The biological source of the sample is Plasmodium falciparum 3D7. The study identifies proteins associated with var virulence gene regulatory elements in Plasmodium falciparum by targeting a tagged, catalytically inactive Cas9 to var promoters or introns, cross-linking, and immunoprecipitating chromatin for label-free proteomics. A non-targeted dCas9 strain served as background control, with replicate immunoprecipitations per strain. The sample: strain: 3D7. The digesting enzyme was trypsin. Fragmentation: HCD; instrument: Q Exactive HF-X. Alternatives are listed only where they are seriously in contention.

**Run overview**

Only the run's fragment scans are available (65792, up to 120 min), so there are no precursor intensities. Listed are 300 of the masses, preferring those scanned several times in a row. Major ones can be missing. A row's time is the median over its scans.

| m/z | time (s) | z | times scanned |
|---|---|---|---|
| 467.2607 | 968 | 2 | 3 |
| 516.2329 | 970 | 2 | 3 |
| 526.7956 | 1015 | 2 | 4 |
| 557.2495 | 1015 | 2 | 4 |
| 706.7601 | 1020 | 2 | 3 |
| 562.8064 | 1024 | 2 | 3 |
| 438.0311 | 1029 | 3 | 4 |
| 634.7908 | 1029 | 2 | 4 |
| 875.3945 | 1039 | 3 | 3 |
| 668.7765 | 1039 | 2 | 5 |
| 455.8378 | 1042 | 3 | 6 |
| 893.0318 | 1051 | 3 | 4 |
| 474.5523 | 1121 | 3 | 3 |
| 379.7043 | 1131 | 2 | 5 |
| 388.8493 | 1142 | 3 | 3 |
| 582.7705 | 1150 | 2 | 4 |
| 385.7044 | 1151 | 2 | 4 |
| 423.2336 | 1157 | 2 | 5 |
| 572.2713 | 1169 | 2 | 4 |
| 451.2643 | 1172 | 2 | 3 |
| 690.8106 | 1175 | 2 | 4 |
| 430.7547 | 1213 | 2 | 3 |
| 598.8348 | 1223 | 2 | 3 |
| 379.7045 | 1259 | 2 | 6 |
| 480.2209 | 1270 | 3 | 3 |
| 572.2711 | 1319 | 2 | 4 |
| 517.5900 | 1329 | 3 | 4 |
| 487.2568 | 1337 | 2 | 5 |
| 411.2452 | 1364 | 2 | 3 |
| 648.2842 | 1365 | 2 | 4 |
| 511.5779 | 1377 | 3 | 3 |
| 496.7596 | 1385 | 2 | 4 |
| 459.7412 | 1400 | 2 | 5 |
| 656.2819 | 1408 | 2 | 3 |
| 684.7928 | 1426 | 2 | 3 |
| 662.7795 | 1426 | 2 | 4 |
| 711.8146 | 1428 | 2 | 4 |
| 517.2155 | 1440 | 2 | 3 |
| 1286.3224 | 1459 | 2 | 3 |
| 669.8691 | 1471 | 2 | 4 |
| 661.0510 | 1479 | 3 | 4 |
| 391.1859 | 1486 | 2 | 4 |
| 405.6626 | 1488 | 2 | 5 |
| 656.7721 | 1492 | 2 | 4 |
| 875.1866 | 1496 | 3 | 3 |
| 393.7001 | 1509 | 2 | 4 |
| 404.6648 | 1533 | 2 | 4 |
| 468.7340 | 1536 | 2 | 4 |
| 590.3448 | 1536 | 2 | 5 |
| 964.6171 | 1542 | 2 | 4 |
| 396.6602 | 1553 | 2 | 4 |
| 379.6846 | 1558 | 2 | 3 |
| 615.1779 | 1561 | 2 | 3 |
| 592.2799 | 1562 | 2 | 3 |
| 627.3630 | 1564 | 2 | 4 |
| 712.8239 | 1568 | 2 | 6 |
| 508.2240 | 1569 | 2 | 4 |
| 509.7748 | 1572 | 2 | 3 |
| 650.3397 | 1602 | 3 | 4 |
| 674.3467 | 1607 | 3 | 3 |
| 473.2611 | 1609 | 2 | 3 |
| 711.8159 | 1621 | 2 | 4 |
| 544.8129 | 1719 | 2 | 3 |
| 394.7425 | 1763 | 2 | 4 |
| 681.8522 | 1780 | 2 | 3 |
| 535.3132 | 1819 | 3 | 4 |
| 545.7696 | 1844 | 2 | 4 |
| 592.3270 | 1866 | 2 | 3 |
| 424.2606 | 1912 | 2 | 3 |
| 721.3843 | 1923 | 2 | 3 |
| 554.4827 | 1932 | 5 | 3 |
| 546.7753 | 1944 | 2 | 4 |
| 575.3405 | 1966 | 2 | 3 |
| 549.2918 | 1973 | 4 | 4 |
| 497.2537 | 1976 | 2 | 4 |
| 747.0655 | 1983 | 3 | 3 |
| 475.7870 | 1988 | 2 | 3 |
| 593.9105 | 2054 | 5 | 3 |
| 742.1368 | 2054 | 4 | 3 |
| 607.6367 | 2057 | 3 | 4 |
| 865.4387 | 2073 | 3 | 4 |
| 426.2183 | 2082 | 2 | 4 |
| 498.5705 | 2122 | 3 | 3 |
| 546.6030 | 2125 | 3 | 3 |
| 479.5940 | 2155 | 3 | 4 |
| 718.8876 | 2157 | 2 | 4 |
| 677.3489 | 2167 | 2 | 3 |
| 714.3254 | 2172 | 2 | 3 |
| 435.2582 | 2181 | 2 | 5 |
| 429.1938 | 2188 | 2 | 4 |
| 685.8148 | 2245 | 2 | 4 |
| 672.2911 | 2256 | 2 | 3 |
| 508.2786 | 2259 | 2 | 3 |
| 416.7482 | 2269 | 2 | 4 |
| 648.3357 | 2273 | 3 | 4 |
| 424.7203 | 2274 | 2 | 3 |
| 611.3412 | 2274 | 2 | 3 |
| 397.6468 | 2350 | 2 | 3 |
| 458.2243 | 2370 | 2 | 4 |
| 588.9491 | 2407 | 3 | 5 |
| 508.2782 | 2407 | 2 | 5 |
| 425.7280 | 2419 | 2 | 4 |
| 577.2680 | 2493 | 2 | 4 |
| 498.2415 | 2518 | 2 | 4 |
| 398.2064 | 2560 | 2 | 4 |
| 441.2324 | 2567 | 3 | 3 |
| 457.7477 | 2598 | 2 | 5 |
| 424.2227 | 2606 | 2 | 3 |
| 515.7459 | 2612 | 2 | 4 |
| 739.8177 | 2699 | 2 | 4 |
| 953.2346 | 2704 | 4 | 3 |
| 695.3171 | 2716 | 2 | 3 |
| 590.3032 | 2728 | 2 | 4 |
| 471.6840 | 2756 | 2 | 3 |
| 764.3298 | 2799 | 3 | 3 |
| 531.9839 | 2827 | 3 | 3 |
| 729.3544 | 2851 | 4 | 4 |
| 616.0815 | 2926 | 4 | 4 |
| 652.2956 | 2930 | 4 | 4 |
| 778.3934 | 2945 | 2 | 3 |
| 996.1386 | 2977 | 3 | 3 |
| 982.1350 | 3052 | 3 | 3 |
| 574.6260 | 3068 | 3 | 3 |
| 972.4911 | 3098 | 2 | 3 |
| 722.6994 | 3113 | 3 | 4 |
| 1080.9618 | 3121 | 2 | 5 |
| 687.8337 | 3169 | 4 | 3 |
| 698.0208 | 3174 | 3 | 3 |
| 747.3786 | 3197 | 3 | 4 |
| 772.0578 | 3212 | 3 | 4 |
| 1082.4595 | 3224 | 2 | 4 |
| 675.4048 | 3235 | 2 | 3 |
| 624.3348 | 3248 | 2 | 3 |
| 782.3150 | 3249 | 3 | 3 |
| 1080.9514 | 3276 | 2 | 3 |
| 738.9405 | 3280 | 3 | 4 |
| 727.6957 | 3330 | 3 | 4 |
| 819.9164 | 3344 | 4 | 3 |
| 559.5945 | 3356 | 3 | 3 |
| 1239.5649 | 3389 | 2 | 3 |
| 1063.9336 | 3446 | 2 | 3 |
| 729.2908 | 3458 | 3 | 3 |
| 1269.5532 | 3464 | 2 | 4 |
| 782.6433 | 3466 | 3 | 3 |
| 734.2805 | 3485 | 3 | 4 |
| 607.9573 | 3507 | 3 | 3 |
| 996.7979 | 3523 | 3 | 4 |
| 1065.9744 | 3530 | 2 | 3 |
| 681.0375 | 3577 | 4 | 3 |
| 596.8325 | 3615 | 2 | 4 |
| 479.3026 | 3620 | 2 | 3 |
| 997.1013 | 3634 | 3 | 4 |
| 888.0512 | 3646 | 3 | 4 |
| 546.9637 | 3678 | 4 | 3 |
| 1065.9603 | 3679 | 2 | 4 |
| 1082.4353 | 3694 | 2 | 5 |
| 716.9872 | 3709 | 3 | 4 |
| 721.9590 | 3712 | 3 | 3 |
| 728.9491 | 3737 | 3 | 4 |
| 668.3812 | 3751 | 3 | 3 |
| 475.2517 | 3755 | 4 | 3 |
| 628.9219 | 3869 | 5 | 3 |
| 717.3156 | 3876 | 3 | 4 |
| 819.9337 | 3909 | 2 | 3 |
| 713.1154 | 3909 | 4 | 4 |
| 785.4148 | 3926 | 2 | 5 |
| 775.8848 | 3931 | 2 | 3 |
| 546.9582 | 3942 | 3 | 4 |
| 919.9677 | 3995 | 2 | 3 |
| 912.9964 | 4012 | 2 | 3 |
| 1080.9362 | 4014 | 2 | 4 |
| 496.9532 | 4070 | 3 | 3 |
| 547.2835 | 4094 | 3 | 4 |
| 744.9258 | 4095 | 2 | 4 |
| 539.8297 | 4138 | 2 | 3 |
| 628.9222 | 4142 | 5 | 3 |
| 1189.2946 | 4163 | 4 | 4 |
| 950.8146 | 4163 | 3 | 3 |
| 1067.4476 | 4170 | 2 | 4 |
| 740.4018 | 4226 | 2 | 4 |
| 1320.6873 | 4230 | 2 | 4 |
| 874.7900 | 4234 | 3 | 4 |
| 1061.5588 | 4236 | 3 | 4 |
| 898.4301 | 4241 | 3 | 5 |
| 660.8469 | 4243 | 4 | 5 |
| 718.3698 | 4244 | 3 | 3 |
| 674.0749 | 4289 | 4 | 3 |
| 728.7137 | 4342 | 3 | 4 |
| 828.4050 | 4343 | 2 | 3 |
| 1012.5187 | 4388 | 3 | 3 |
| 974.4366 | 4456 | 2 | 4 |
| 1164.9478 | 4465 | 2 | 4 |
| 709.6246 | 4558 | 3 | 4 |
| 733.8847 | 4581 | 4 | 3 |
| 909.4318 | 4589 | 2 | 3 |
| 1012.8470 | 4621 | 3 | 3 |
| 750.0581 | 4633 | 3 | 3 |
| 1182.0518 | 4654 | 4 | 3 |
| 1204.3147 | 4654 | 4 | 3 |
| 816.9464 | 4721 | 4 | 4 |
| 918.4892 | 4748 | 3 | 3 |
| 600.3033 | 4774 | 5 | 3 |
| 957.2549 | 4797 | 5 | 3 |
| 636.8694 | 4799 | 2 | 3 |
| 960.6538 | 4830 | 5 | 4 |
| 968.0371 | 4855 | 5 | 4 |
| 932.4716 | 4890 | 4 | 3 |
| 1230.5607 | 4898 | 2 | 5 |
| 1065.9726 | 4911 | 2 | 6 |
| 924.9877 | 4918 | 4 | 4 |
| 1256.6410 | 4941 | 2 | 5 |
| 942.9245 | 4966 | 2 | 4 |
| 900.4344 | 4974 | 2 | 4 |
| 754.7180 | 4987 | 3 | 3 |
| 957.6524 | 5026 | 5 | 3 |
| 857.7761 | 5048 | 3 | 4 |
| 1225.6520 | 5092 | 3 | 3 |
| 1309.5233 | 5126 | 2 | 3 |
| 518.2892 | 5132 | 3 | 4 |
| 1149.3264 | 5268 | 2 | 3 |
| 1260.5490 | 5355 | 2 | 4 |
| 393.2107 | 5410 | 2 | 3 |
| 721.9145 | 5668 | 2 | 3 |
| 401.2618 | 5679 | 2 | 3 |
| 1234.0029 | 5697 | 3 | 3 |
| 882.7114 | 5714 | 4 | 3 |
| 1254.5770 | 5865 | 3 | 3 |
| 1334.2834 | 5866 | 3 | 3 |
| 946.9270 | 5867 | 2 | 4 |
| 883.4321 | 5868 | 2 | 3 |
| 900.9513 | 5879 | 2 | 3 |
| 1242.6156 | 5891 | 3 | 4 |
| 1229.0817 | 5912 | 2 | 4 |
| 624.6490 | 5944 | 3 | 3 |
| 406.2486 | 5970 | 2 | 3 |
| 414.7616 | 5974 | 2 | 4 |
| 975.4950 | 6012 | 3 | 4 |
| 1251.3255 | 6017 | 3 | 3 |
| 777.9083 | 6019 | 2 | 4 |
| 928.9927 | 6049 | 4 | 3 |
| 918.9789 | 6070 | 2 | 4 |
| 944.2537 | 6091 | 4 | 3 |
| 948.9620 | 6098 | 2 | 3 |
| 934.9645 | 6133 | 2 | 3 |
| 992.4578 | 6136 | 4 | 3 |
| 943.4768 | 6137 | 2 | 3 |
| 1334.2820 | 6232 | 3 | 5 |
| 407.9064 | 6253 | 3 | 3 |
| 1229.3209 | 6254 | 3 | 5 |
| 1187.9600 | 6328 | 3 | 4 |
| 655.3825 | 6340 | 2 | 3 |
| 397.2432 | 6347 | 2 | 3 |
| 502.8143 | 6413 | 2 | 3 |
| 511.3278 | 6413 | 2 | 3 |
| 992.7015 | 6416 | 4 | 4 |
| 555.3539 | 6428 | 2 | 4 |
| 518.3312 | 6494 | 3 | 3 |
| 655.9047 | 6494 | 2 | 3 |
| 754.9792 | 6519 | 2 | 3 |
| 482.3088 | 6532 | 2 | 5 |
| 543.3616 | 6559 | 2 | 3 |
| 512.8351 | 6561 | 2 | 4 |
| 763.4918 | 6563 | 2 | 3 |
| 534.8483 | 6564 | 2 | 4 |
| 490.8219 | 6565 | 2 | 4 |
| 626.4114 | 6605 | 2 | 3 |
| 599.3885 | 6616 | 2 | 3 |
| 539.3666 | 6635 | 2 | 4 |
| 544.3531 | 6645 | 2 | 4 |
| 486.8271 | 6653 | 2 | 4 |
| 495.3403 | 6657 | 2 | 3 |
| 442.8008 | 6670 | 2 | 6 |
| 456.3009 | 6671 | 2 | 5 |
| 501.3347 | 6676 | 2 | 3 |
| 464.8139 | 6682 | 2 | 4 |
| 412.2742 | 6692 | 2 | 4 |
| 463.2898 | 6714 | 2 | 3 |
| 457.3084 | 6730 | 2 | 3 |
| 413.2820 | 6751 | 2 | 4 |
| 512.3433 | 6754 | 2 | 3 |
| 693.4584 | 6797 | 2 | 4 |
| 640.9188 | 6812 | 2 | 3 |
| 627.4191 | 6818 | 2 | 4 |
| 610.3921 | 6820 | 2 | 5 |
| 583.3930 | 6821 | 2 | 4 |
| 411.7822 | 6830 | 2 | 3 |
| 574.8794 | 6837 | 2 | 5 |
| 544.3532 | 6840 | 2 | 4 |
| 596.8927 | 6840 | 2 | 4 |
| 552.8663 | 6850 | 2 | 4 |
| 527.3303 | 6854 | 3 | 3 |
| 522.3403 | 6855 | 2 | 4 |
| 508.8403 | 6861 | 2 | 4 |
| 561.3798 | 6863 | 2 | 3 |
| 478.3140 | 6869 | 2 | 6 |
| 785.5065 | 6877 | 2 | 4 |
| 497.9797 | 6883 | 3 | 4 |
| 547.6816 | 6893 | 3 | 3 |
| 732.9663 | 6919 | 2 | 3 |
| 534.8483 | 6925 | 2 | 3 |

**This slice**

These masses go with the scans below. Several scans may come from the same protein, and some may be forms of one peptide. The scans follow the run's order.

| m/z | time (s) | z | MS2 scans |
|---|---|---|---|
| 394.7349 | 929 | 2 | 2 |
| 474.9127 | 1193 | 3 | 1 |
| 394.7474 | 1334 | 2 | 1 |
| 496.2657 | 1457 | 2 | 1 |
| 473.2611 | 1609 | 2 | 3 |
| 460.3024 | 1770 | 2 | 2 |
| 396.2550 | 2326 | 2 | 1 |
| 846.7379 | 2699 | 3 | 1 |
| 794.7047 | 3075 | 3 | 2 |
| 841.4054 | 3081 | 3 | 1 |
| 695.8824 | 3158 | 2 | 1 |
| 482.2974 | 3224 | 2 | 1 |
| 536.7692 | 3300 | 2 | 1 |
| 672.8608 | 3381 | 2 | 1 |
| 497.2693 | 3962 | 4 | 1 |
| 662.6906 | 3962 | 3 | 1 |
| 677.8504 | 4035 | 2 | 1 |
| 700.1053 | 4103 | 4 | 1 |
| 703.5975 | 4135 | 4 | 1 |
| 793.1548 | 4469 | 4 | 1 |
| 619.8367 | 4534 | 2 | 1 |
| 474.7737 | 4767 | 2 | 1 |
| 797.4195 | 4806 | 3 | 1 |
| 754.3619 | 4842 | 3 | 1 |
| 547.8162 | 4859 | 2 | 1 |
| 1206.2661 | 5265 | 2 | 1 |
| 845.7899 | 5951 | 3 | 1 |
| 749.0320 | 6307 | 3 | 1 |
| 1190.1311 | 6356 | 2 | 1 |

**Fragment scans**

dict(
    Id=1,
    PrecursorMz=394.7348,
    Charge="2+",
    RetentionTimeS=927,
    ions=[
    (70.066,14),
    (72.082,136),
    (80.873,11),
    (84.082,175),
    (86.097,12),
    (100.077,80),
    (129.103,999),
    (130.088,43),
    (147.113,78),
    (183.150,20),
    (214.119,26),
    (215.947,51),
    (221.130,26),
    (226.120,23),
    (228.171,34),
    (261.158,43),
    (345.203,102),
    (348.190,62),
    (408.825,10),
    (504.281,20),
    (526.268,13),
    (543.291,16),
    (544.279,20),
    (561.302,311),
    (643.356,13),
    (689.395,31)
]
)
Peptide call: VKGGVSNK (near certain, 99%)
Protein: Uncharacterized protein (PF3D7_1449200, C6S3J1)
Interpreted peaks: 72.082 = imm V | 84.082 = imm K-NH3 | 129.103 = y1-H2O | 130.088 = y1-NH3 | 147.113 = y1 | 214.119 = int GGV | 228.171 = b2 | 261.158 = y2 | 345.203 = y7^2 | 348.190 = y3 | 504.281 = y5 | 543.291 = y6-H2O | 544.279 = y6-NH3 | 561.302 = y6 | 689.395 = y7

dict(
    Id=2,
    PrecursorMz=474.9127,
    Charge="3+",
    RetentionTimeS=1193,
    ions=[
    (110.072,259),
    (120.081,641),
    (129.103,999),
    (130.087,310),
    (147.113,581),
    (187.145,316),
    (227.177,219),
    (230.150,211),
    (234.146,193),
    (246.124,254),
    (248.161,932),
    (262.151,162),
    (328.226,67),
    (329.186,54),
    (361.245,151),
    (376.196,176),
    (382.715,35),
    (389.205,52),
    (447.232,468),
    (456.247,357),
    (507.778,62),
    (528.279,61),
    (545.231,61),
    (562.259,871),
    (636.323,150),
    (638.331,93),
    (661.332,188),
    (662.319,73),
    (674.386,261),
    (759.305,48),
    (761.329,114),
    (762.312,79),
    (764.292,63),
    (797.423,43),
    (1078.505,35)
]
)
Peptide call: none found

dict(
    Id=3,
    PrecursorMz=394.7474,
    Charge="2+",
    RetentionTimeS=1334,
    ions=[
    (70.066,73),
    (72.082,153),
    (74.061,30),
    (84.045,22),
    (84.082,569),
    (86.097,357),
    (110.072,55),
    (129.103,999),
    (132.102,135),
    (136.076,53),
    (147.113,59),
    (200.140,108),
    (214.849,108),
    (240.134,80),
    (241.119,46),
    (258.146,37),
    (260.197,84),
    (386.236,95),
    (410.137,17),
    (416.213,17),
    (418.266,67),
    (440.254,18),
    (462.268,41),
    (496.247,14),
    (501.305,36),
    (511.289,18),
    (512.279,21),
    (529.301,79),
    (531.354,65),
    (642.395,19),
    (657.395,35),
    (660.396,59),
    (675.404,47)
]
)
Peptide call: KEISAKL (near certain, 99%)
Protein: 60S ribosomal protein L7a (PF3D7_1424400, Q8ILL2)
Interpreted peaks: 84.045 = imm E-H2O | 84.082 = imm K-NH3 | 86.097 = imm L/I | 132.102 = y1 | 240.134 = b2-H2O | 241.119 = b2-NH3 | 258.146 = b2 | 260.197 = y2 | 386.236 = precursor-NH3^2 | 418.266 = y4 | 440.254 = b4-H2O | 501.305 = a5 | 511.289 = b5-H2O | 512.279 = b5-NH3 | 529.301 = b5 | 531.354 = y5 | 642.395 = y6-H2O | 657.395 = b6 | 660.396 = y6

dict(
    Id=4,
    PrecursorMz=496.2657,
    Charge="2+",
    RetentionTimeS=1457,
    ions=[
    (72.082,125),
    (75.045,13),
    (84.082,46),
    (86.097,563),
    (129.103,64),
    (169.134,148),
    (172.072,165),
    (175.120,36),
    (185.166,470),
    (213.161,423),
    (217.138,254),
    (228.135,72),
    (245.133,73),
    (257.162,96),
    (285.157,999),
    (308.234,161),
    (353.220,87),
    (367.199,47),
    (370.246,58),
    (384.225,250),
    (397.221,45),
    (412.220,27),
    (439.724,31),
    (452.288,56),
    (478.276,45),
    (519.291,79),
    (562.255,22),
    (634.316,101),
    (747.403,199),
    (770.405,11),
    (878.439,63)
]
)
Peptide call: IMLDSKER (near certain, 99%)
Protein: 40S ribosomal protein S7 (PF3D7_1302800, Q8IET7)
Interpreted peaks: 84.082 = imm K-NH3 | 86.097 = imm L/I | 175.120 = y1 | 217.138 = a2 | 245.133 = b2 | 439.724 = y7^2 | 519.291 = y4 | 634.316 = y5 | 747.403 = y6 | 878.439 = y7

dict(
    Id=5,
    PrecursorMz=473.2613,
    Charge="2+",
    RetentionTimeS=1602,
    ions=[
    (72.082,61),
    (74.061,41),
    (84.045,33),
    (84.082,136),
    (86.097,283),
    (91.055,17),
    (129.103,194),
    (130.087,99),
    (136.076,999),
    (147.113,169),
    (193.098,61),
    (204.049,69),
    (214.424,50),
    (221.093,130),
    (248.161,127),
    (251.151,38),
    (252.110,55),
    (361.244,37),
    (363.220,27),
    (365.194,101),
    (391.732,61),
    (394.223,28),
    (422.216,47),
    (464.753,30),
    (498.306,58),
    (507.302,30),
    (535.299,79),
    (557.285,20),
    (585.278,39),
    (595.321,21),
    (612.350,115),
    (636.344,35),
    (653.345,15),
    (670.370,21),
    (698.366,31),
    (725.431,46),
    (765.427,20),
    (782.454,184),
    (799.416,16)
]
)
Peptide call: YGINHITK (near certain, 99%)
Protein: 60S ribosomal protein L7a (PF3D7_1424400, Q8ILL2)
Interpreted peaks: 74.061 = imm T | 84.082 = imm K-NH3 | 86.097 = imm L/I | 129.103 = y1-H2O | 130.087 = y1-NH3 | 136.076 = imm Y | 147.113 = y1 | 193.098 = a2 | 221.093 = b2 | 248.161 = y2 | 251.151 = int HI | 252.110 = int NH | 361.244 = y3 | 363.220 = y6^2 | 365.194 = int INH | 391.732 = y7^2 | 422.216 = int GINH | 464.753 = precursor-NH3^2 | 498.306 = y4 | 557.285 = a5 | 585.278 = b5 | 595.321 = y5-NH3 | 612.350 = y5 | 670.370 = a6 | 698.366 = b6 | 725.431 = y6 | 765.427 = y7-NH3 | 782.454 = y7 | 799.416 = b7

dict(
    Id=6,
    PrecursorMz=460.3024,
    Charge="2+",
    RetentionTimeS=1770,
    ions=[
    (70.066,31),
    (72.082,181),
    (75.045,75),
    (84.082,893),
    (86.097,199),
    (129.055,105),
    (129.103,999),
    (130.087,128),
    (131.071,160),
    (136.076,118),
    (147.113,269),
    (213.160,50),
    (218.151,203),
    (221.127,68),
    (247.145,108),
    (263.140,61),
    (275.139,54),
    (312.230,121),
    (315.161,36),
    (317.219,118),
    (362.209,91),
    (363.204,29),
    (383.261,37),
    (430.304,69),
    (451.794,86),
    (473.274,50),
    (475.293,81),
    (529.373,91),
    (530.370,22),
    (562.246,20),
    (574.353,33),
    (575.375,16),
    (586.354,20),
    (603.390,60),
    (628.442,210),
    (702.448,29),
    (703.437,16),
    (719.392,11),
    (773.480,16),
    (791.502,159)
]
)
Peptide call: KYVVLVAK (near certain, 99%)
Protein: 40S ribosomal protein S7 (PF3D7_1302800, Q8IET7)
Interpreted peaks: 72.082 = imm V | 84.082 = imm K-NH3 | 86.097 = imm L/I | 129.103 = y1-H2O | 130.087 = y1-NH3 | 136.076 = imm Y | 147.113 = y1 | 213.160 = int VL | 218.151 = y2 | 263.140 = int YV | 275.139 = b2-NH3 | 312.230 = int VVL | 317.219 = y3 | 362.209 = int YVV | 430.304 = y4 | 451.794 = precursor-NH3^2 | 473.274 = b4-NH3 | 475.293 = int YVVL | 529.373 = y5 | 603.390 = b5 | 628.442 = y6 | 791.502 = y7

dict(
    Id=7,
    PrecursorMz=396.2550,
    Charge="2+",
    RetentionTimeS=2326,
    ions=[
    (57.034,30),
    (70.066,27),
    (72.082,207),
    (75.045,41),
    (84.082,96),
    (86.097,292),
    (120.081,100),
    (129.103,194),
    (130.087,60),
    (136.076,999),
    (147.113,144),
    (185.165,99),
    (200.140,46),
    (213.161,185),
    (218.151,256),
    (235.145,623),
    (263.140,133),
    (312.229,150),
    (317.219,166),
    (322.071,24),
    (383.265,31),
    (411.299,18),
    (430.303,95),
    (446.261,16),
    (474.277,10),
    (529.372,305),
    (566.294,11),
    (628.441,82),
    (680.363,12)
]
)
Relative to scan 6, the neutral mass is about 128.09 Da lighter. The peaks in common include that scan's y1, y2, y3, y4, y5 and y6.
Peptide call: YVVLVAK (near certain, 99%)
Protein: 40S ribosomal protein S7 (PF3D7_1302800, Q8IET7)
Interpreted peaks: 72.082 = imm V | 84.082 = imm K-NH3 | 86.097 = imm L/I | 129.103 = y1-H2O | 130.087 = y1-NH3 | 136.076 = imm Y | 147.113 = y1 | 185.165 = int VL-CO | 200.140 = y2-H2O | 213.161 = int VL | 218.151 = y2 | 235.145 = a2 | 263.140 = b2 | 312.229 = int VVL | 317.219 = y3 | 383.265 = int VLVA | 411.299 = int VVLV | 430.303 = y4 | 529.372 = y5 | 628.441 = y6

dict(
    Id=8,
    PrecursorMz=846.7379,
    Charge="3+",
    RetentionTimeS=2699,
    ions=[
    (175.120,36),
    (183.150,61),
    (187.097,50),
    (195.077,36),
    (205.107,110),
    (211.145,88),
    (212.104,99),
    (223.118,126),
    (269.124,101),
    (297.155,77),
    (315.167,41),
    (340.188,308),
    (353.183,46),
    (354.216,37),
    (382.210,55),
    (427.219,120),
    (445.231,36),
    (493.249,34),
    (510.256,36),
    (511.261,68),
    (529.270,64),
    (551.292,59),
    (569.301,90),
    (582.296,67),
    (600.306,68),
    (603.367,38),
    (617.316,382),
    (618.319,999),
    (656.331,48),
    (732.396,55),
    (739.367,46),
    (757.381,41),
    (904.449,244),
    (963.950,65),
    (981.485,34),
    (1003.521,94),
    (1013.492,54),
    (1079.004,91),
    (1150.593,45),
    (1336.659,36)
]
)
Peptide call: NPGIMVGM[Oxidation]EEKDAFVGDEAQTKR (near certain, 99%)
Protein: Actin-1 (ACT1, Q8I4X0)
Interpreted peaks: 175.120 = y1 | 195.077 = b2-NH3 | 212.104 = b2 | 269.124 = b3 | 315.167 = int KDA | 354.216 = a4 | 382.210 = b4 | 493.249 = y9-H2O^2 | 603.367 = y5 | 732.396 = y6 | 904.449 = y8 | 963.950 = y17^2 | 981.485 = y18-CH4SO^2 | 1003.521 = y9 | 1013.492 = y18^2 | 1079.004 = y19^2 | 1150.593 = y10 | 1336.659 = y12

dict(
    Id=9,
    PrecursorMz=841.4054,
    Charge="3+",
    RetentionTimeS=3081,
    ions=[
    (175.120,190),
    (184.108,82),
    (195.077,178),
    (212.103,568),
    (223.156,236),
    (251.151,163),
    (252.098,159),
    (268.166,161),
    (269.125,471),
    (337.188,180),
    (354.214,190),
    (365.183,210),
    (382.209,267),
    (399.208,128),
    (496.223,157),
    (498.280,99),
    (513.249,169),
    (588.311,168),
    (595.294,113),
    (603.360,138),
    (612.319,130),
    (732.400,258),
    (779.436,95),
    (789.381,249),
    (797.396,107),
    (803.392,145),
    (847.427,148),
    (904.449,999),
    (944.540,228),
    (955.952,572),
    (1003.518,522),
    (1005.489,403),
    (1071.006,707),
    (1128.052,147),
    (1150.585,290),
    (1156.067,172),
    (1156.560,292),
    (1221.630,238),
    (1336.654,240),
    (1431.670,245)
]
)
Relative to scan 8, the neutral mass is about 16.00 Da lighter. The peaks in common include scan 8's b4, y1, y5, y6, y8, y9, y10 and y12. Moved by the same mass, divided by the ion's charge: that scan's y17^2 to 955.952, y18^2 to 1005.489, y19^2 to 1071.006.
Peptide call: NPGIMVGMEEKDAFVGDEAQTKR (near certain, 99%)
Protein: Actin-1 (ACT1, Q8I4X0)
Interpreted peaks: 175.120 = y1 | 184.108 = a2 | 195.077 = b2-NH3 | 212.103 = b2 | 252.098 = b3-NH3 | 268.166 = int PGI | 269.125 = b3 | 354.214 = a4 | 365.183 = b4-NH3 | 382.209 = b4 | 399.208 = int PGIM | 496.223 = b5-NH3 | 513.249 = b5 | 595.294 = b6-NH3 | 603.360 = y5 | 612.319 = b6 | 732.400 = y6 | 797.396 = y14^2 | 803.392 = y22^3 | 847.427 = y7 | 904.449 = y8 | 955.952 = y17^2 | 1003.518 = y9 | 1005.489 = y18^2 | 1071.006 = y19^2 | 1150.585 = y10 | 1156.067 = y21^2 | 1156.560 = y21^2 isotope | 1221.630 = y11 | 1336.654 = y12

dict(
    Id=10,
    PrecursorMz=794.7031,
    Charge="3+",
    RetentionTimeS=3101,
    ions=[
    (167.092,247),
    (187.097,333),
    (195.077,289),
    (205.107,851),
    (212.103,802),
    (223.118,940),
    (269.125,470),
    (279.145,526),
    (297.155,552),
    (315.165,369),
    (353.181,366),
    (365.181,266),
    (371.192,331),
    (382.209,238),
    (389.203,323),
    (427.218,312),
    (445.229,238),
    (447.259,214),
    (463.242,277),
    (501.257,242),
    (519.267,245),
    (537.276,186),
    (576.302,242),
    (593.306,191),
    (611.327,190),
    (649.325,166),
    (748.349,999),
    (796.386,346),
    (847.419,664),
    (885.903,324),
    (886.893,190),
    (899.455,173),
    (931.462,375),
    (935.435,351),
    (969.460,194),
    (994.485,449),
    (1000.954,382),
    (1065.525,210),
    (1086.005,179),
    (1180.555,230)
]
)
Compared with scan 8, this peptide measures about 156.10 Da lighter. Shared peaks include that scan's b2, b3 and b4. Moved by the same mass: scan 8's y5 to 447.259 (y4 here), y6 to 576.302 (y5 here), y8 to 748.349 (y7 here), y9 to 847.419 (y8 here), y10 to 994.485 (y9 here).
Peptide call: NPGIMVGM[Oxidation]EEKDAFVGDEAQTK (near certain, 99%)
Protein: Actin-1 (ACT1, Q8I4X0)
Interpreted peaks: 195.077 = b2-NH3 | 212.103 = b2 | 269.125 = b3 | 315.165 = int KDA | 365.181 = b4-NH3 | 382.209 = b4 | 447.259 = y4 | 576.302 = y5 | 748.349 = y7 | 847.419 = y8 | 885.903 = y16^2 | 935.435 = y17^2 | 994.485 = y9 | 1000.954 = y18^2 | 1065.525 = y10 | 1086.005 = y20^2 | 1180.555 = y11

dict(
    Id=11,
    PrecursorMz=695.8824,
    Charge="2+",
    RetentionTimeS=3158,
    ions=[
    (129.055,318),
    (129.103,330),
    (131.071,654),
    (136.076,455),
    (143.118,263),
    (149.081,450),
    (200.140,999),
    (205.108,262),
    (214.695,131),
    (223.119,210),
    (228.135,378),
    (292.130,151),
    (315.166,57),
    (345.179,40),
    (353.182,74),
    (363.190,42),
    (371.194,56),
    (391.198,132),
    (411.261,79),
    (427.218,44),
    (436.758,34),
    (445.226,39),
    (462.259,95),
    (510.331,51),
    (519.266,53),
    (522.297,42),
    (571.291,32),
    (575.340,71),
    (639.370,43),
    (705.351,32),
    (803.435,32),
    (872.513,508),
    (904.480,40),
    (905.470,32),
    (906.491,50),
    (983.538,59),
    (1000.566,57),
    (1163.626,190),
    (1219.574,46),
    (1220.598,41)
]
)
Peptide call: NIYQPTVIVESK (near certain, 99%)
Protein: Translational activator GCN1, putative (PF3D7_1305300, C0H5A0)
Interpreted peaks: 129.103 = y1-H2O | 136.076 = imm Y | 200.140 = a2 | 228.135 = b2 | 292.130 = int YQ | 345.179 = y3-H2O | 363.190 = y3 | 391.198 = b3 | 411.261 = int PTVI | 436.758 = y8^2 | 445.226 = y4-NH3 | 462.259 = y4 | 510.331 = int PTVIV | 519.266 = b4 | 575.340 = y5 | 639.370 = int PTVIVE | 872.513 = y8 | 983.538 = y9-NH3 | 1000.566 = y9 | 1163.626 = y10

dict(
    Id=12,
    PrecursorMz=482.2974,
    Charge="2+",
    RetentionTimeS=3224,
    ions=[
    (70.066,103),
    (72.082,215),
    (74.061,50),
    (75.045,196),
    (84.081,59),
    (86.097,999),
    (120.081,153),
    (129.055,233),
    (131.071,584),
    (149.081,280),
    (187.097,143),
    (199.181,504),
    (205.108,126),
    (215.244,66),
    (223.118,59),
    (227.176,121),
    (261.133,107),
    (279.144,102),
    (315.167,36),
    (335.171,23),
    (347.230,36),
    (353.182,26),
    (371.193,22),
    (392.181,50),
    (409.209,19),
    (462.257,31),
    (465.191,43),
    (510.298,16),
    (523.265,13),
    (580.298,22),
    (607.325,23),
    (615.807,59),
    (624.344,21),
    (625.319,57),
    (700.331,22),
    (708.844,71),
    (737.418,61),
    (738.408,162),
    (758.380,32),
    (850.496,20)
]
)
Peptide call: IIINYISK (likely, 80%)
Protein: a variant or close relative of 40S ribosomal protein S7 (PF3D7_1302800, Q8IET7), if the peptide is right
Interpreted peaks: 84.081 = imm K-NH3 | 86.097 = imm L/I | 199.181 = a2 | 227.176 = b2 | 347.230 = y3 | 510.298 = y4 | 624.344 = y5 | 737.418 = y6 | 850.496 = y7

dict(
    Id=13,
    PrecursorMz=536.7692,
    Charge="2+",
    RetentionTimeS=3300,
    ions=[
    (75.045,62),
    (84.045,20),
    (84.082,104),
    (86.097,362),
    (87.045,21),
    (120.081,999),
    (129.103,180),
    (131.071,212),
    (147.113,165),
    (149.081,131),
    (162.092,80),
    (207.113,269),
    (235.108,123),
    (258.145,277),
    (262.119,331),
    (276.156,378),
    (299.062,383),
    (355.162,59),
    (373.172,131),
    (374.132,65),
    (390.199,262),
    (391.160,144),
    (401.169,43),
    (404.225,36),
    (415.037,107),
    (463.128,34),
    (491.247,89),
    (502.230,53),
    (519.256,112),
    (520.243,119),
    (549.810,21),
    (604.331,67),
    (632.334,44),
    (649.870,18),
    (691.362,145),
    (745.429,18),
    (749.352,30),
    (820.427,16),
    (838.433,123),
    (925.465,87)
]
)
Peptide call: FSFSLTNEK (near certain, 99%)
Protein: Protein SEY1 homolog (SEY1, Q8ILT5)
Interpreted peaks: 84.045 = imm E-H2O | 84.082 = imm K-NH3 | 86.097 = imm L/I | 120.081 = imm F | 129.103 = y1-H2O | 147.113 = y1 | 207.113 = a2 | 235.108 = b2 | 258.145 = y2-H2O | 276.156 = y2 | 373.172 = y3-NH3 | 390.199 = y3 | 491.247 = y4 | 604.331 = y5 | 691.362 = y6 | 820.427 = y7-H2O | 838.433 = y7 | 925.465 = y8

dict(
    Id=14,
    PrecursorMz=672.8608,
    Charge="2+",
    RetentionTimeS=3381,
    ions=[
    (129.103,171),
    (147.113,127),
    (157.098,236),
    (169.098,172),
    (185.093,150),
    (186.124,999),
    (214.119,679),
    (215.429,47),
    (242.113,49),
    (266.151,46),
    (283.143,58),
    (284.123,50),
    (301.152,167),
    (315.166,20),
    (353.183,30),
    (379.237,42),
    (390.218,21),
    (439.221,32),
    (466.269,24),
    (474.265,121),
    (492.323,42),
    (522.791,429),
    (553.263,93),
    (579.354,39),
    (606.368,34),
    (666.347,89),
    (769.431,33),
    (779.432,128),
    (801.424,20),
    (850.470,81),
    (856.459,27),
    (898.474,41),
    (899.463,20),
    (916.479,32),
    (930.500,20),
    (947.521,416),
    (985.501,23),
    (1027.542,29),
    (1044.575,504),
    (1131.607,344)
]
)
Peptide call: NVSPPALLNYEK (near certain, 99%)
Protein: Autophagy-related protein 18 (PF3D7_1012900, Q8IJR6)
Interpreted peaks: 129.103 = y1-H2O | 147.113 = y1 | 157.098 = int SP-CO | 169.098 = int PA | 185.093 = int SP | 186.124 = a2 | 214.119 = b2 | 266.151 = int PPA | 283.143 = b3-H2O | 284.123 = b3-NH3 | 301.152 = b3 | 353.183 = int SPPA | 379.237 = int PPAL | 390.218 = y6^2 | 439.221 = y3 | 474.265 = y8^2 | 522.791 = y9^2 | 553.263 = y4 | 666.347 = y5 | 779.432 = y6 | 850.470 = y7 | 930.500 = y8-NH3 | 947.521 = y8 | 1027.542 = y9-NH3 | 1044.575 = y9 | 1131.607 = y10

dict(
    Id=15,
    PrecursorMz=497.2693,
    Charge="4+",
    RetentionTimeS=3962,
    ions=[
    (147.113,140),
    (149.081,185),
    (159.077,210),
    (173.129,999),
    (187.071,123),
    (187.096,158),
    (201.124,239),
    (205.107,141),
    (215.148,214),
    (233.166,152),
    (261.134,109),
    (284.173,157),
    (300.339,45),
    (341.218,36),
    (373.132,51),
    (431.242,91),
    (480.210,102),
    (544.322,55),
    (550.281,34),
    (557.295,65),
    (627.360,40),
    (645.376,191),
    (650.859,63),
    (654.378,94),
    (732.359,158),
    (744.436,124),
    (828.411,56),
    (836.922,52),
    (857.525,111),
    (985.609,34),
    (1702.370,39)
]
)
Peptide call: SLLNEEADEKLVTLFHK (near certain, 99%)
Protein: DNA mismatch repair protein (PF3D7_0505500, Q8I447)
Interpreted peaks: 147.113 = y1 | 159.077 = int AD-CO | 173.129 = a2 | 187.071 = int AD | 201.124 = b2 | 284.173 = y2 | 341.218 = int LLN | 431.242 = y3 | 544.322 = y4 | 557.295 = b5 | 627.360 = y5-H2O | 645.376 = y5 | 650.859 = y11^2 | 744.436 = y6 | 828.411 = y14-NH3^2 | 836.922 = y14^2 | 857.525 = y7 | 985.609 = y8

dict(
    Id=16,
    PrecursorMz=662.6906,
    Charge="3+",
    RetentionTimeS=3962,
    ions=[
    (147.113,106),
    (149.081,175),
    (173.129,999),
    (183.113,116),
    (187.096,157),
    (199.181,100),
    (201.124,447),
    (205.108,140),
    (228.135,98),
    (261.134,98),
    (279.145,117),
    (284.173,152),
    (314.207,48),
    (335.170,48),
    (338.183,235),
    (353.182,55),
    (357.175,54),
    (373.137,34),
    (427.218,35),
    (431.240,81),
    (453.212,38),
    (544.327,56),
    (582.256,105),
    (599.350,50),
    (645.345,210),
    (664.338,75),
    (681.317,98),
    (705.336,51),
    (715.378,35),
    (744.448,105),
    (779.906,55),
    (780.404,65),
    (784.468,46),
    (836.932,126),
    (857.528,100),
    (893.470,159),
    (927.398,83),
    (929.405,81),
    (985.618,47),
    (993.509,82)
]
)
Same neutral mass as scan 15, in a different charge state and at about the same time. Recurring here: that scan's y1, y2, y3, y4, y6, y7, y8 and y14^2.
Peptide call: SLLNEEADEKLVTLFHK (near certain, 99%)
Protein: DNA mismatch repair protein (PF3D7_0505500, Q8I447)
Interpreted peaks: 147.113 = y1 | 173.129 = a2 | 183.113 = b2-H2O | 201.124 = b2 | 228.135 = int LN | 284.173 = y2 | 314.207 = b3 | 357.175 = int LNE | 373.137 = int NEE | 431.240 = y3 | 544.327 = y4 | 715.378 = y12^2 | 744.448 = y6 | 779.906 = y13^2 | 780.404 = y13^2 isotope | 836.932 = y14^2 | 857.528 = y7 | 893.470 = y15^2 | 985.618 = y8

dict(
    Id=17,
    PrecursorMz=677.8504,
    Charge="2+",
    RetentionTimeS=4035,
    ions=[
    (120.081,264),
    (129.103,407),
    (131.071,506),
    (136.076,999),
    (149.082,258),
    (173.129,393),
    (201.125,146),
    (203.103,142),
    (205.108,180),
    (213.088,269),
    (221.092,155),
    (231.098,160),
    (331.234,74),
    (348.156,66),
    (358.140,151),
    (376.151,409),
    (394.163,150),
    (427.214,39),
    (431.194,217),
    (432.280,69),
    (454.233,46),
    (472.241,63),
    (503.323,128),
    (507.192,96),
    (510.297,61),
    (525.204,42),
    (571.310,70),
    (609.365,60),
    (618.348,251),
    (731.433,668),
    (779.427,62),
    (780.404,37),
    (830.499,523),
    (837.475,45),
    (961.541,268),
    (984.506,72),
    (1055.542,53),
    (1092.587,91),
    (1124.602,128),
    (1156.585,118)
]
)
Peptide call: ETYMVLDATALK (near certain, 99%)
Protein: DNA mismatch repair protein (PF3D7_0505500, Q8I447)
Interpreted peaks: 129.103 = y1-H2O | 136.076 = imm Y | 203.103 = a2 | 213.088 = b2-H2O | 231.098 = b2 | 331.234 = y3 | 376.151 = b3-H2O | 394.163 = b3 | 432.280 = y4 | 503.323 = y5 | 507.192 = b4-H2O | 525.204 = b4 | 618.348 = y6 | 731.433 = y7 | 830.499 = y8 | 961.541 = y9 | 1124.602 = y10

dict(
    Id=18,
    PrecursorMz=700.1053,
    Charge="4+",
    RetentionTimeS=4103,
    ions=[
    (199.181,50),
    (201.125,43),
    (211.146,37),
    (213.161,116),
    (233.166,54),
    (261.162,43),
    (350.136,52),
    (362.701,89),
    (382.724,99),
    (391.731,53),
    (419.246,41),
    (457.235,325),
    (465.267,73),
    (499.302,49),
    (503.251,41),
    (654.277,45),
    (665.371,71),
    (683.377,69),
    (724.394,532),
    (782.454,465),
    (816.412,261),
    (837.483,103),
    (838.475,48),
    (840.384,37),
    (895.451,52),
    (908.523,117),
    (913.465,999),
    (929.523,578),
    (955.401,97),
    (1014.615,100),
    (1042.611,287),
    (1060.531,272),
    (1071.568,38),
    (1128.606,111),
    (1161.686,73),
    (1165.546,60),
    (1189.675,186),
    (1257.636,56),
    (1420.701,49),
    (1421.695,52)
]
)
Peptide call: VLDSGDGVSHTVPIYEGYALPHAIMR (very likely, 90%)
Protein: Actin-1 (ACT1, Q8I4X0)
Interpreted peaks: 213.161 = b2 | 350.136 = int YEG | 362.701 = y6^2 | 419.246 = y3 | 503.251 = int PIYE | 724.394 = y6 | 837.483 = y7 | 908.523 = y8 | 1071.568 = y9 | 1128.606 = y10 | 1257.636 = y11 | 1420.701 = y12 | 1421.695 = y12 isotope

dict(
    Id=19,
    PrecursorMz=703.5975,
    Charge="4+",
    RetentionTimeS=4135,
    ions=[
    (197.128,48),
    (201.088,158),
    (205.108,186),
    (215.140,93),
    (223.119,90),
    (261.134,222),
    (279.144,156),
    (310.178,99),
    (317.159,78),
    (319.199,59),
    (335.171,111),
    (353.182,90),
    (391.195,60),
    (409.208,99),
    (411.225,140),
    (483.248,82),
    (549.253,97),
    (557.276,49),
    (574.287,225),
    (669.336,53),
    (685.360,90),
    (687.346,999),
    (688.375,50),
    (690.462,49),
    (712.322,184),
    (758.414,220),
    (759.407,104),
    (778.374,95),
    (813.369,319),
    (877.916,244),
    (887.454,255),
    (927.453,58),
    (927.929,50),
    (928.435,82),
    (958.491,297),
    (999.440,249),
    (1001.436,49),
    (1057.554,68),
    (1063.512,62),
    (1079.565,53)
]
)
Peptide call: ITTDNLHKNTSDDVAEVAEALYTYK (very likely, 90%)
Protein: Ribonucleoside-diphosphate reductase (PF3D7_1437200, Q8IL94)
Interpreted peaks: 197.128 = b2-H2O | 215.140 = b2 | 310.178 = y2 | 409.208 = b11^3 | 411.225 = y3 | 574.287 = y4 | 758.414 = y6 | 778.374 = b7-NH3 | 877.916 = b16^2 | 887.454 = y7 | 927.453 = b17^2 | 958.491 = y8 | 1057.554 = y9

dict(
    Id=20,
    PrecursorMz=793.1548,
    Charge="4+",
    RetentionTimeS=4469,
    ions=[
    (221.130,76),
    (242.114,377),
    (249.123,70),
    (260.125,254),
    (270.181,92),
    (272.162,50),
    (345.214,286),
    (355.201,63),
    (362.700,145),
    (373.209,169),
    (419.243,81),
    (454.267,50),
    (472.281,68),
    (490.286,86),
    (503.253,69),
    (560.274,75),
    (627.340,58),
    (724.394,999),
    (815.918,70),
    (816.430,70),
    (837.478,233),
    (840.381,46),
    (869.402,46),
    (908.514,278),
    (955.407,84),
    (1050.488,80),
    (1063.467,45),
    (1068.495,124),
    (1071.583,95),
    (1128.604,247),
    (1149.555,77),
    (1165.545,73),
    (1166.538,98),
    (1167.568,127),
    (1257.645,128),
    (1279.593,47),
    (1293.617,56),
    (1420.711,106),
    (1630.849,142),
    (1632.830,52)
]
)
Against scan 18, the neutral mass is about 372.20 Da heavier. Recurring here: scan 18's y6, y6^2, y7, y8, y9, y10, y11 and y12.
Peptide call: TTGIVLDSGDGVSHTVPIYEGYALPHAIMR (very likely, 90%)
Protein: Actin-1 (ACT1, Q8I4X0)
Interpreted peaks: 242.114 = b3-H2O | 260.125 = b3 | 270.181 = int GIV | 272.162 = int TGI | 345.214 = a4 | 355.201 = b4-H2O | 362.700 = y6^2 | 373.209 = b4 | 419.243 = y3 | 454.267 = b5-H2O | 472.281 = b5 | 490.286 = y4 | 503.253 = int PIYE | 560.274 = int PIYEG | 627.340 = y5 | 724.394 = y6 | 815.918 = y14^2 | 837.478 = y7 | 908.514 = y8 | 1071.583 = y9 | 1128.604 = y10 | 1257.645 = y11 | 1420.711 = y12 | 1630.849 = y14

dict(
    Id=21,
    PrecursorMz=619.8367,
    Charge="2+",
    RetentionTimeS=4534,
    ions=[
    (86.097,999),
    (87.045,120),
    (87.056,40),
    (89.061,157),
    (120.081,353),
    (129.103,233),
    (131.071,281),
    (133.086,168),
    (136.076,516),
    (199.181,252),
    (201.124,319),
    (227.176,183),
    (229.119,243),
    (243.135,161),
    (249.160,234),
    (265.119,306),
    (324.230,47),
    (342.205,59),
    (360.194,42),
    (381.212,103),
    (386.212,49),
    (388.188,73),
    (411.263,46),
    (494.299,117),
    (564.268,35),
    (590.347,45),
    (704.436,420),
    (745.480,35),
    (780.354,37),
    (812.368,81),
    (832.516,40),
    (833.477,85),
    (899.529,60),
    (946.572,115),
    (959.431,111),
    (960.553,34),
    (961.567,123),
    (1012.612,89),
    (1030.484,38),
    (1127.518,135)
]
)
Peptide call: EYLEPILSFK (near certain, 99%)
Protein: Translational activator GCN1, putative (PF3D7_1305300, C0H5A0)
Interpreted peaks: 86.097 = imm L/I | 120.081 = imm F | 129.103 = y1-H2O | 136.076 = imm Y | 199.181 = int IL-CO | 201.124 = int LS | 227.176 = int IL | 243.135 = int LE | 265.119 = a2 | 324.230 = int PIL | 381.212 = y3 | 388.188 = b3-H2O | 411.263 = int PILS | 494.299 = y4 | 590.347 = y5-NH3 | 704.436 = y6 | 833.477 = y7 | 946.572 = y8

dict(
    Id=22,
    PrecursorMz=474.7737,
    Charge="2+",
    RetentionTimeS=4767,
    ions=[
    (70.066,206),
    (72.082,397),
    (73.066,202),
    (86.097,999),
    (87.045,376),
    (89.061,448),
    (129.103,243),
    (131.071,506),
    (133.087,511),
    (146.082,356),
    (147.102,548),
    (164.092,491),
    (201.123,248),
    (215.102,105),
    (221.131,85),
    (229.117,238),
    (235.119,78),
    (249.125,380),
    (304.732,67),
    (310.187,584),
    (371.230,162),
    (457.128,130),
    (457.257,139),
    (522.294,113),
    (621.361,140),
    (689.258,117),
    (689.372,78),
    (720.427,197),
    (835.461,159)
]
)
Peptide call: LDVVDFLK (near certain, 98%)
Protein: DNA mismatch repair protein (PF3D7_0505500, Q8I447)
Interpreted peaks: 72.082 = imm V | 86.097 = imm L/I | 129.103 = y1-H2O | 201.123 = a2 | 229.117 = b2 | 522.294 = y4 | 621.361 = y5 | 720.427 = y6 | 835.461 = y7

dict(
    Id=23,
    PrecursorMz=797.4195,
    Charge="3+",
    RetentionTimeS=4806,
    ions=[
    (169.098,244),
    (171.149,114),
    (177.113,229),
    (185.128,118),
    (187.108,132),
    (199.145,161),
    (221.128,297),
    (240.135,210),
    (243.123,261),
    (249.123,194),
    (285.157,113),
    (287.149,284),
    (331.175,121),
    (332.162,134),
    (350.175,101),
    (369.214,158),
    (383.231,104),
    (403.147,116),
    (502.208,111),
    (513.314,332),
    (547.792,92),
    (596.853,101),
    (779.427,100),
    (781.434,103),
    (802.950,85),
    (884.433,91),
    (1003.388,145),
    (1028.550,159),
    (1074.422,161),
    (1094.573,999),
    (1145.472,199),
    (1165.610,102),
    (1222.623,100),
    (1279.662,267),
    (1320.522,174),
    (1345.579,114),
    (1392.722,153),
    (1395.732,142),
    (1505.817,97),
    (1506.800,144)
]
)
Peptide call: VSAEDVNAVILGGHGDLMVPLQR (very likely, 90%)
Protein: L-lactate dehydrogenase (PF3D7_0618500, C6KT25)
Interpreted peaks: 169.098 = b2-H2O | 187.108 = b2 | 240.135 = b3-H2O | 403.147 = int SAED | 502.208 = b5 | 513.314 = y4 | 802.950 = y15^2 | 1028.550 = y9 | 1094.573 = b11-NH3 | 1165.610 = y10 | 1222.623 = y11 | 1279.662 = y12 | 1392.722 = y13 | 1505.817 = y14

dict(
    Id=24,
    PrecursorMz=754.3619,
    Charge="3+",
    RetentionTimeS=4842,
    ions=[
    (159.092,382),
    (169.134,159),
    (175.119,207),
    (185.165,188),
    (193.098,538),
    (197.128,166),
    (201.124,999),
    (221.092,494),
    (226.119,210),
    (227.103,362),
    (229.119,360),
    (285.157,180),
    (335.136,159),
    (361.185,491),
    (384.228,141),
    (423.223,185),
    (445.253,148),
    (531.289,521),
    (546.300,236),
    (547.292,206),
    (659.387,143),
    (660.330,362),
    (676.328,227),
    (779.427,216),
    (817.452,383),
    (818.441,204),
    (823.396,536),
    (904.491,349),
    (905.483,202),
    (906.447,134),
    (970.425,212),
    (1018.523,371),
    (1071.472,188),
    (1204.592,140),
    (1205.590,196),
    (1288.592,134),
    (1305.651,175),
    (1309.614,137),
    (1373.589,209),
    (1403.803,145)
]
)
Peptide call: DLYGNIVLSGGTTM[Oxidation]YEGIGER (near certain, 99%)
Protein: Actin-1 (ACT1, Q8I4X0)
Interpreted peaks: 175.119 = y1 | 201.124 = a2 | 229.119 = b2 | 285.157 = int GNI | 335.136 = int YGN | 361.185 = y3 | 531.289 = y5 | 660.330 = y6 | 676.328 = b6 | 823.396 = y7 | 970.425 = y8 | 1071.472 = y9 | 1373.589 = y13

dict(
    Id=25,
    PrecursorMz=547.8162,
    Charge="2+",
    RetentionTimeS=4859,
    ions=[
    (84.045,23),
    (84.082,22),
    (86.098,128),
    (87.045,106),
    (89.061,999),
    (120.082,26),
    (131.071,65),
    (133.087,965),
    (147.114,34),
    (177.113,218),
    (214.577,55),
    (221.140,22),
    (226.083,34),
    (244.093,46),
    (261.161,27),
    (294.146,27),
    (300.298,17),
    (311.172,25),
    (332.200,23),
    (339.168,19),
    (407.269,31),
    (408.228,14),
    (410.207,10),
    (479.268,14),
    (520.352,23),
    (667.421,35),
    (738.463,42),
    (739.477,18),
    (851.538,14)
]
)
Peptide call: ENIAFIFLK (very likely, 90%)
Protein: Signal recognition particle receptor subunit beta (PF3D7_1246800, Q8I4W4)
Interpreted peaks: 84.045 = imm E-H2O | 84.082 = imm K-NH3 | 86.098 = imm L/I | 120.082 = imm F | 147.114 = y1 | 226.083 = b2-H2O | 244.093 = b2 | 339.168 = b3-H2O | 407.269 = y3 | 410.207 = b4-H2O | 520.352 = y4 | 667.421 = y5 | 738.463 = y6 | 851.538 = y7

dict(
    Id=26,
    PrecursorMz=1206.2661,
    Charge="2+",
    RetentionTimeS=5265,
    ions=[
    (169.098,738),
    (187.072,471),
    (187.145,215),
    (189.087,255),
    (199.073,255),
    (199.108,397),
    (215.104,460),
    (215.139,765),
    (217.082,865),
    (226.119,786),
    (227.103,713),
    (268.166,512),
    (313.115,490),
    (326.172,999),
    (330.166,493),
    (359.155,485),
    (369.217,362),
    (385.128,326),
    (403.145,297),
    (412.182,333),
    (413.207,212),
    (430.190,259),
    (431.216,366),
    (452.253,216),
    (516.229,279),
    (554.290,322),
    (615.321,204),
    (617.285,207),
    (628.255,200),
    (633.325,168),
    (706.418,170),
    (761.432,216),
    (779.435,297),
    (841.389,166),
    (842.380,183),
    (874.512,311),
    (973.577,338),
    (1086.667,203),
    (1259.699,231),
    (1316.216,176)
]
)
Peptide call: not identified

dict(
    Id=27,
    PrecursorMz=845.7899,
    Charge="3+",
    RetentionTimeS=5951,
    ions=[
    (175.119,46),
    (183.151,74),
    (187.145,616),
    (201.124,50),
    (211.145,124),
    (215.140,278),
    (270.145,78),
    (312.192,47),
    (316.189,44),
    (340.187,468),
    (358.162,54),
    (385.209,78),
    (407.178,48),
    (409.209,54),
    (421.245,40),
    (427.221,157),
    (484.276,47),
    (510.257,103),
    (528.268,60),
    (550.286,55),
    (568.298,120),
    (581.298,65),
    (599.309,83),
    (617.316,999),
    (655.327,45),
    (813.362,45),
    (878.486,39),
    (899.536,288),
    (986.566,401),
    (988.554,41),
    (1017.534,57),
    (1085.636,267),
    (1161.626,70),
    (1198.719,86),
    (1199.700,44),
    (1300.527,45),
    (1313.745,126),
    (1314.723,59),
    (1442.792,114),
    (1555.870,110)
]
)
Peptide call: TLTSVYDSILEDIVSPSEIIGKR (near certain, 99%)
Protein: 40S ribosomal protein S7 (PF3D7_1302800, Q8IET7)
Interpreted peaks: 175.119 = y1 | 187.145 = a2 | 201.124 = int SI | 215.140 = b2 | 316.189 = b3 | 358.162 = int LED | 385.209 = b4-H2O | 427.221 = int PSEI | 484.276 = b5-H2O | 899.536 = y8 | 986.566 = y9 | 1017.534 = y18^2 | 1085.636 = y10 | 1198.719 = y11 | 1313.745 = y12 | 1442.792 = y13 | 1555.870 = y14

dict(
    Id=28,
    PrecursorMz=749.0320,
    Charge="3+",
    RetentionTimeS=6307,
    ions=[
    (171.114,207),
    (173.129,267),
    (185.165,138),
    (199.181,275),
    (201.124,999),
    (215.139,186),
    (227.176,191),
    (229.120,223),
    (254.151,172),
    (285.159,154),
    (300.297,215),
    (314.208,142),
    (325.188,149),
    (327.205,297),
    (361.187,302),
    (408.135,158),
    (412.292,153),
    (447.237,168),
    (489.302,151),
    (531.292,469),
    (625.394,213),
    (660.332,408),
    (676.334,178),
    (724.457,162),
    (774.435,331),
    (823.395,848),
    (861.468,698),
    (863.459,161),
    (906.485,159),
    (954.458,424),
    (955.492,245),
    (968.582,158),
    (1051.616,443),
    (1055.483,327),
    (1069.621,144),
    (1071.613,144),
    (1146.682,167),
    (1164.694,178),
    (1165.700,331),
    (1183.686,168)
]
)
Relative to scan 24, this peptide measures about 15.99 Da lighter. Recurring here: scan 24's b2, b6, y3, y5, y6 and y7. Shifted by that mass: that scan's y9 to 1055.483.
Peptide call: DLYGNIVLSGGTTMYEGIGER (very likely, 90%)
Protein: Actin-1 (ACT1, Q8I4X0)
Interpreted peaks: 201.124 = a2 | 229.120 = b2 | 285.159 = int GNI | 327.205 = int NIV | 361.187 = y3 | 531.292 = y5 | 660.332 = y6 | 676.334 = b6 | 823.395 = y7 | 954.458 = y8 | 1055.483 = y9

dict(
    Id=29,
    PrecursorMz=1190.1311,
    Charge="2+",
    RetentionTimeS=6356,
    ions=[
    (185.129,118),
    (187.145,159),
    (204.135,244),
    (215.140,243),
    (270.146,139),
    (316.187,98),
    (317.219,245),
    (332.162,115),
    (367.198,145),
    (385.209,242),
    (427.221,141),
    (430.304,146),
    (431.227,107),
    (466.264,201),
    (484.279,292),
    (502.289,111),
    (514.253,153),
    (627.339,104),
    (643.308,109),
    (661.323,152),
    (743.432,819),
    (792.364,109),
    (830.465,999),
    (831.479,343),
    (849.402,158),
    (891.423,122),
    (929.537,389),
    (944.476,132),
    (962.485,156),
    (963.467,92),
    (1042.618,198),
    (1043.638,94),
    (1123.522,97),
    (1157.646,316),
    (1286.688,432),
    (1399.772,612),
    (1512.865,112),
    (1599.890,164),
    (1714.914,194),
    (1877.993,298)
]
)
Relative to scan 27, the neutral mass is about 156.10 Da lighter. Shared peaks include that scan's b2 and b3. Moved by the same mass: that scan's y8 to 743.432 (y7 here), y9 to 830.465 (y8 here), y10 to 929.537 (y9 here), y11 to 1042.618 (y10 here), y12 to 1157.646 (y11 here).
Peptide call: TLTSVYDSILEDIVSPSEIIGK (near certain, 99%)
Protein: 40S ribosomal protein S7 (PF3D7_1302800, Q8IET7)
Interpreted peaks: 187.145 = a2 | 204.135 = y2 | 215.140 = b2 | 316.187 = b3 | 317.219 = y3 | 385.209 = b4-H2O | 427.221 = int PSEI | 430.304 = y4 | 484.279 = b5-H2O | 502.289 = b5 | 743.432 = y7 | 830.465 = y8 | 849.402 = b8-H2O | 929.537 = y9 | 962.485 = b9-H2O | 1042.618 = y10 | 1157.646 = y11 | 1286.688 = y12 | 1399.772 = y13 | 1512.865 = y14 | 1599.890 = y15 | 1714.914 = y16 | 1877.993 = y17

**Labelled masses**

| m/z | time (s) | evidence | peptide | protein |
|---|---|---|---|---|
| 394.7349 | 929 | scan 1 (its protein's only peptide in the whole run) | VKGGVSNK | Uncharacterized protein (C6S3J1) (rests on one peptide) |
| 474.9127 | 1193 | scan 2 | not assigned | - |
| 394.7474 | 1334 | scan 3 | KEISAKL | 60S ribosomal protein L7a (Q8ILL2) |
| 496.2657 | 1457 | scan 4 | IMLDSKER | 40S ribosomal protein S7 (Q8IET7) |
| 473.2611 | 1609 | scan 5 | YGINHITK | 60S ribosomal protein L7a (Q8ILL2) |
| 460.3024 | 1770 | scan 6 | KYVVLVAK | 40S ribosomal protein S7 (Q8IET7) |
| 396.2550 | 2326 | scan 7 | YVVLVAK | 40S ribosomal protein S7 (Q8IET7) |
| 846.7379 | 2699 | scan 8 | NPGIMVGM[Oxidation]EEKDAFVGDEAQTKR | ACT1 |
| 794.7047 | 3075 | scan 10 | NPGIMVGM[Oxidation]EEKDAFVGDEAQTK | ACT1 |
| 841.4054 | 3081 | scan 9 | NPGIMVGMEEKDAFVGDEAQTKR | ACT1 |
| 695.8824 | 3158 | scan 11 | NIYQPTVIVESK | Translational activator GCN1, putative (C0H5A0) |
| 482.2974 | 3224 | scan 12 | IIINYISK (uncertain) | a variant or close relative of 40S ribosomal protein S7 (Q8IET7), if the peptide is right |
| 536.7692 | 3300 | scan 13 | FSFSLTNEK | SEY1 |
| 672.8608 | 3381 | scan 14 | NVSPPALLNYEK | Autophagy-related protein 18 (Q8IJR6) |
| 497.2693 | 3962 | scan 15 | SLLNEEADEKLVTLFHK | DNA mismatch repair protein (Q8I447) |
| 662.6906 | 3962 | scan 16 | SLLNEEADEKLVTLFHK | DNA mismatch repair protein (Q8I447) |
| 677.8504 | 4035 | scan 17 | ETYMVLDATALK | DNA mismatch repair protein (Q8I447) |
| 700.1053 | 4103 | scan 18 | VLDSGDGVSHTVPIYEGYALPHAIMR | ACT1 |
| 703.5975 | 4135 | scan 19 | ITTDNLHKNTSDDVAEVAEALYTYK | Ribonucleoside-diphosphate reductase (Q8IL94) |
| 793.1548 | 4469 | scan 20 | TTGIVLDSGDGVSHTVPIYEGYALPHAIMR | ACT1 |
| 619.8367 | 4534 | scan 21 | EYLEPILSFK | Translational activator GCN1, putative (C0H5A0) |
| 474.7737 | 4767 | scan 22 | LDVVDFLK | DNA mismatch repair protein (Q8I447) |
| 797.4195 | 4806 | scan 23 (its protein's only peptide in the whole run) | VSAEDVNAVILGGHGDLMVPLQR | L-lactate dehydrogenase (C6KT25) (rests on one peptide) |
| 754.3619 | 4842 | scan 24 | DLYGNIVLSGGTTM[Oxidation]YEGIGER | ACT1 |
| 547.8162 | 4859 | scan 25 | ENIAFIFLK | Signal recognition particle receptor subunit beta (Q8I4W4) |
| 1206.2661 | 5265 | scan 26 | not assigned | - |
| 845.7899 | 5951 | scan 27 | TLTSVYDSILEDIVSPSEIIGKR | 40S ribosomal protein S7 (Q8IET7) |
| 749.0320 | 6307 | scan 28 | DLYGNIVLSGGTTMYEGIGER | ACT1 |
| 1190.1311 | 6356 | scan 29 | TLTSVYDSILEDIVSPSEIIGK | 40S ribosomal protein S7 (Q8IET7) |

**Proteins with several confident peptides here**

- Scans 3 and 5: 2 peptides of 60S ribosomal protein L7a (PF3D7_1424400, Q8ILL2). These scans cover residues 151-158 and 277-283 of its 283 residues.
- Scans 4, 6, 7, 27 and 29: 5 peptides of 40S ribosomal protein S7 (PF3D7_1302800, Q8IET7). These scans cover residues 90-97, 118-140 and 153-160 of its 194 residues. Scan 12 may belong here too.
- Scans 8, 9, 10, 18, 20, 24 and 28: 5 peptides of Actin-1 (ACT1, Q8I4X0). These scans cover residues 41-63, 149-178 and 293-313 of its 376 residues.
- Scans 11 and 21: 2 peptides of Translational activator GCN1, putative (PF3D7_1305300, C0H5A0). These scans cover residues 1000-1011 and 3322-3331 of its 3525 residues.
- Scans 15, 16, 17 and 22: 3 peptides of DNA mismatch repair protein (PF3D7_0505500, Q8I447). These scans cover residues 733-744, 794-801 and 1328-1344 of its 1350 residues.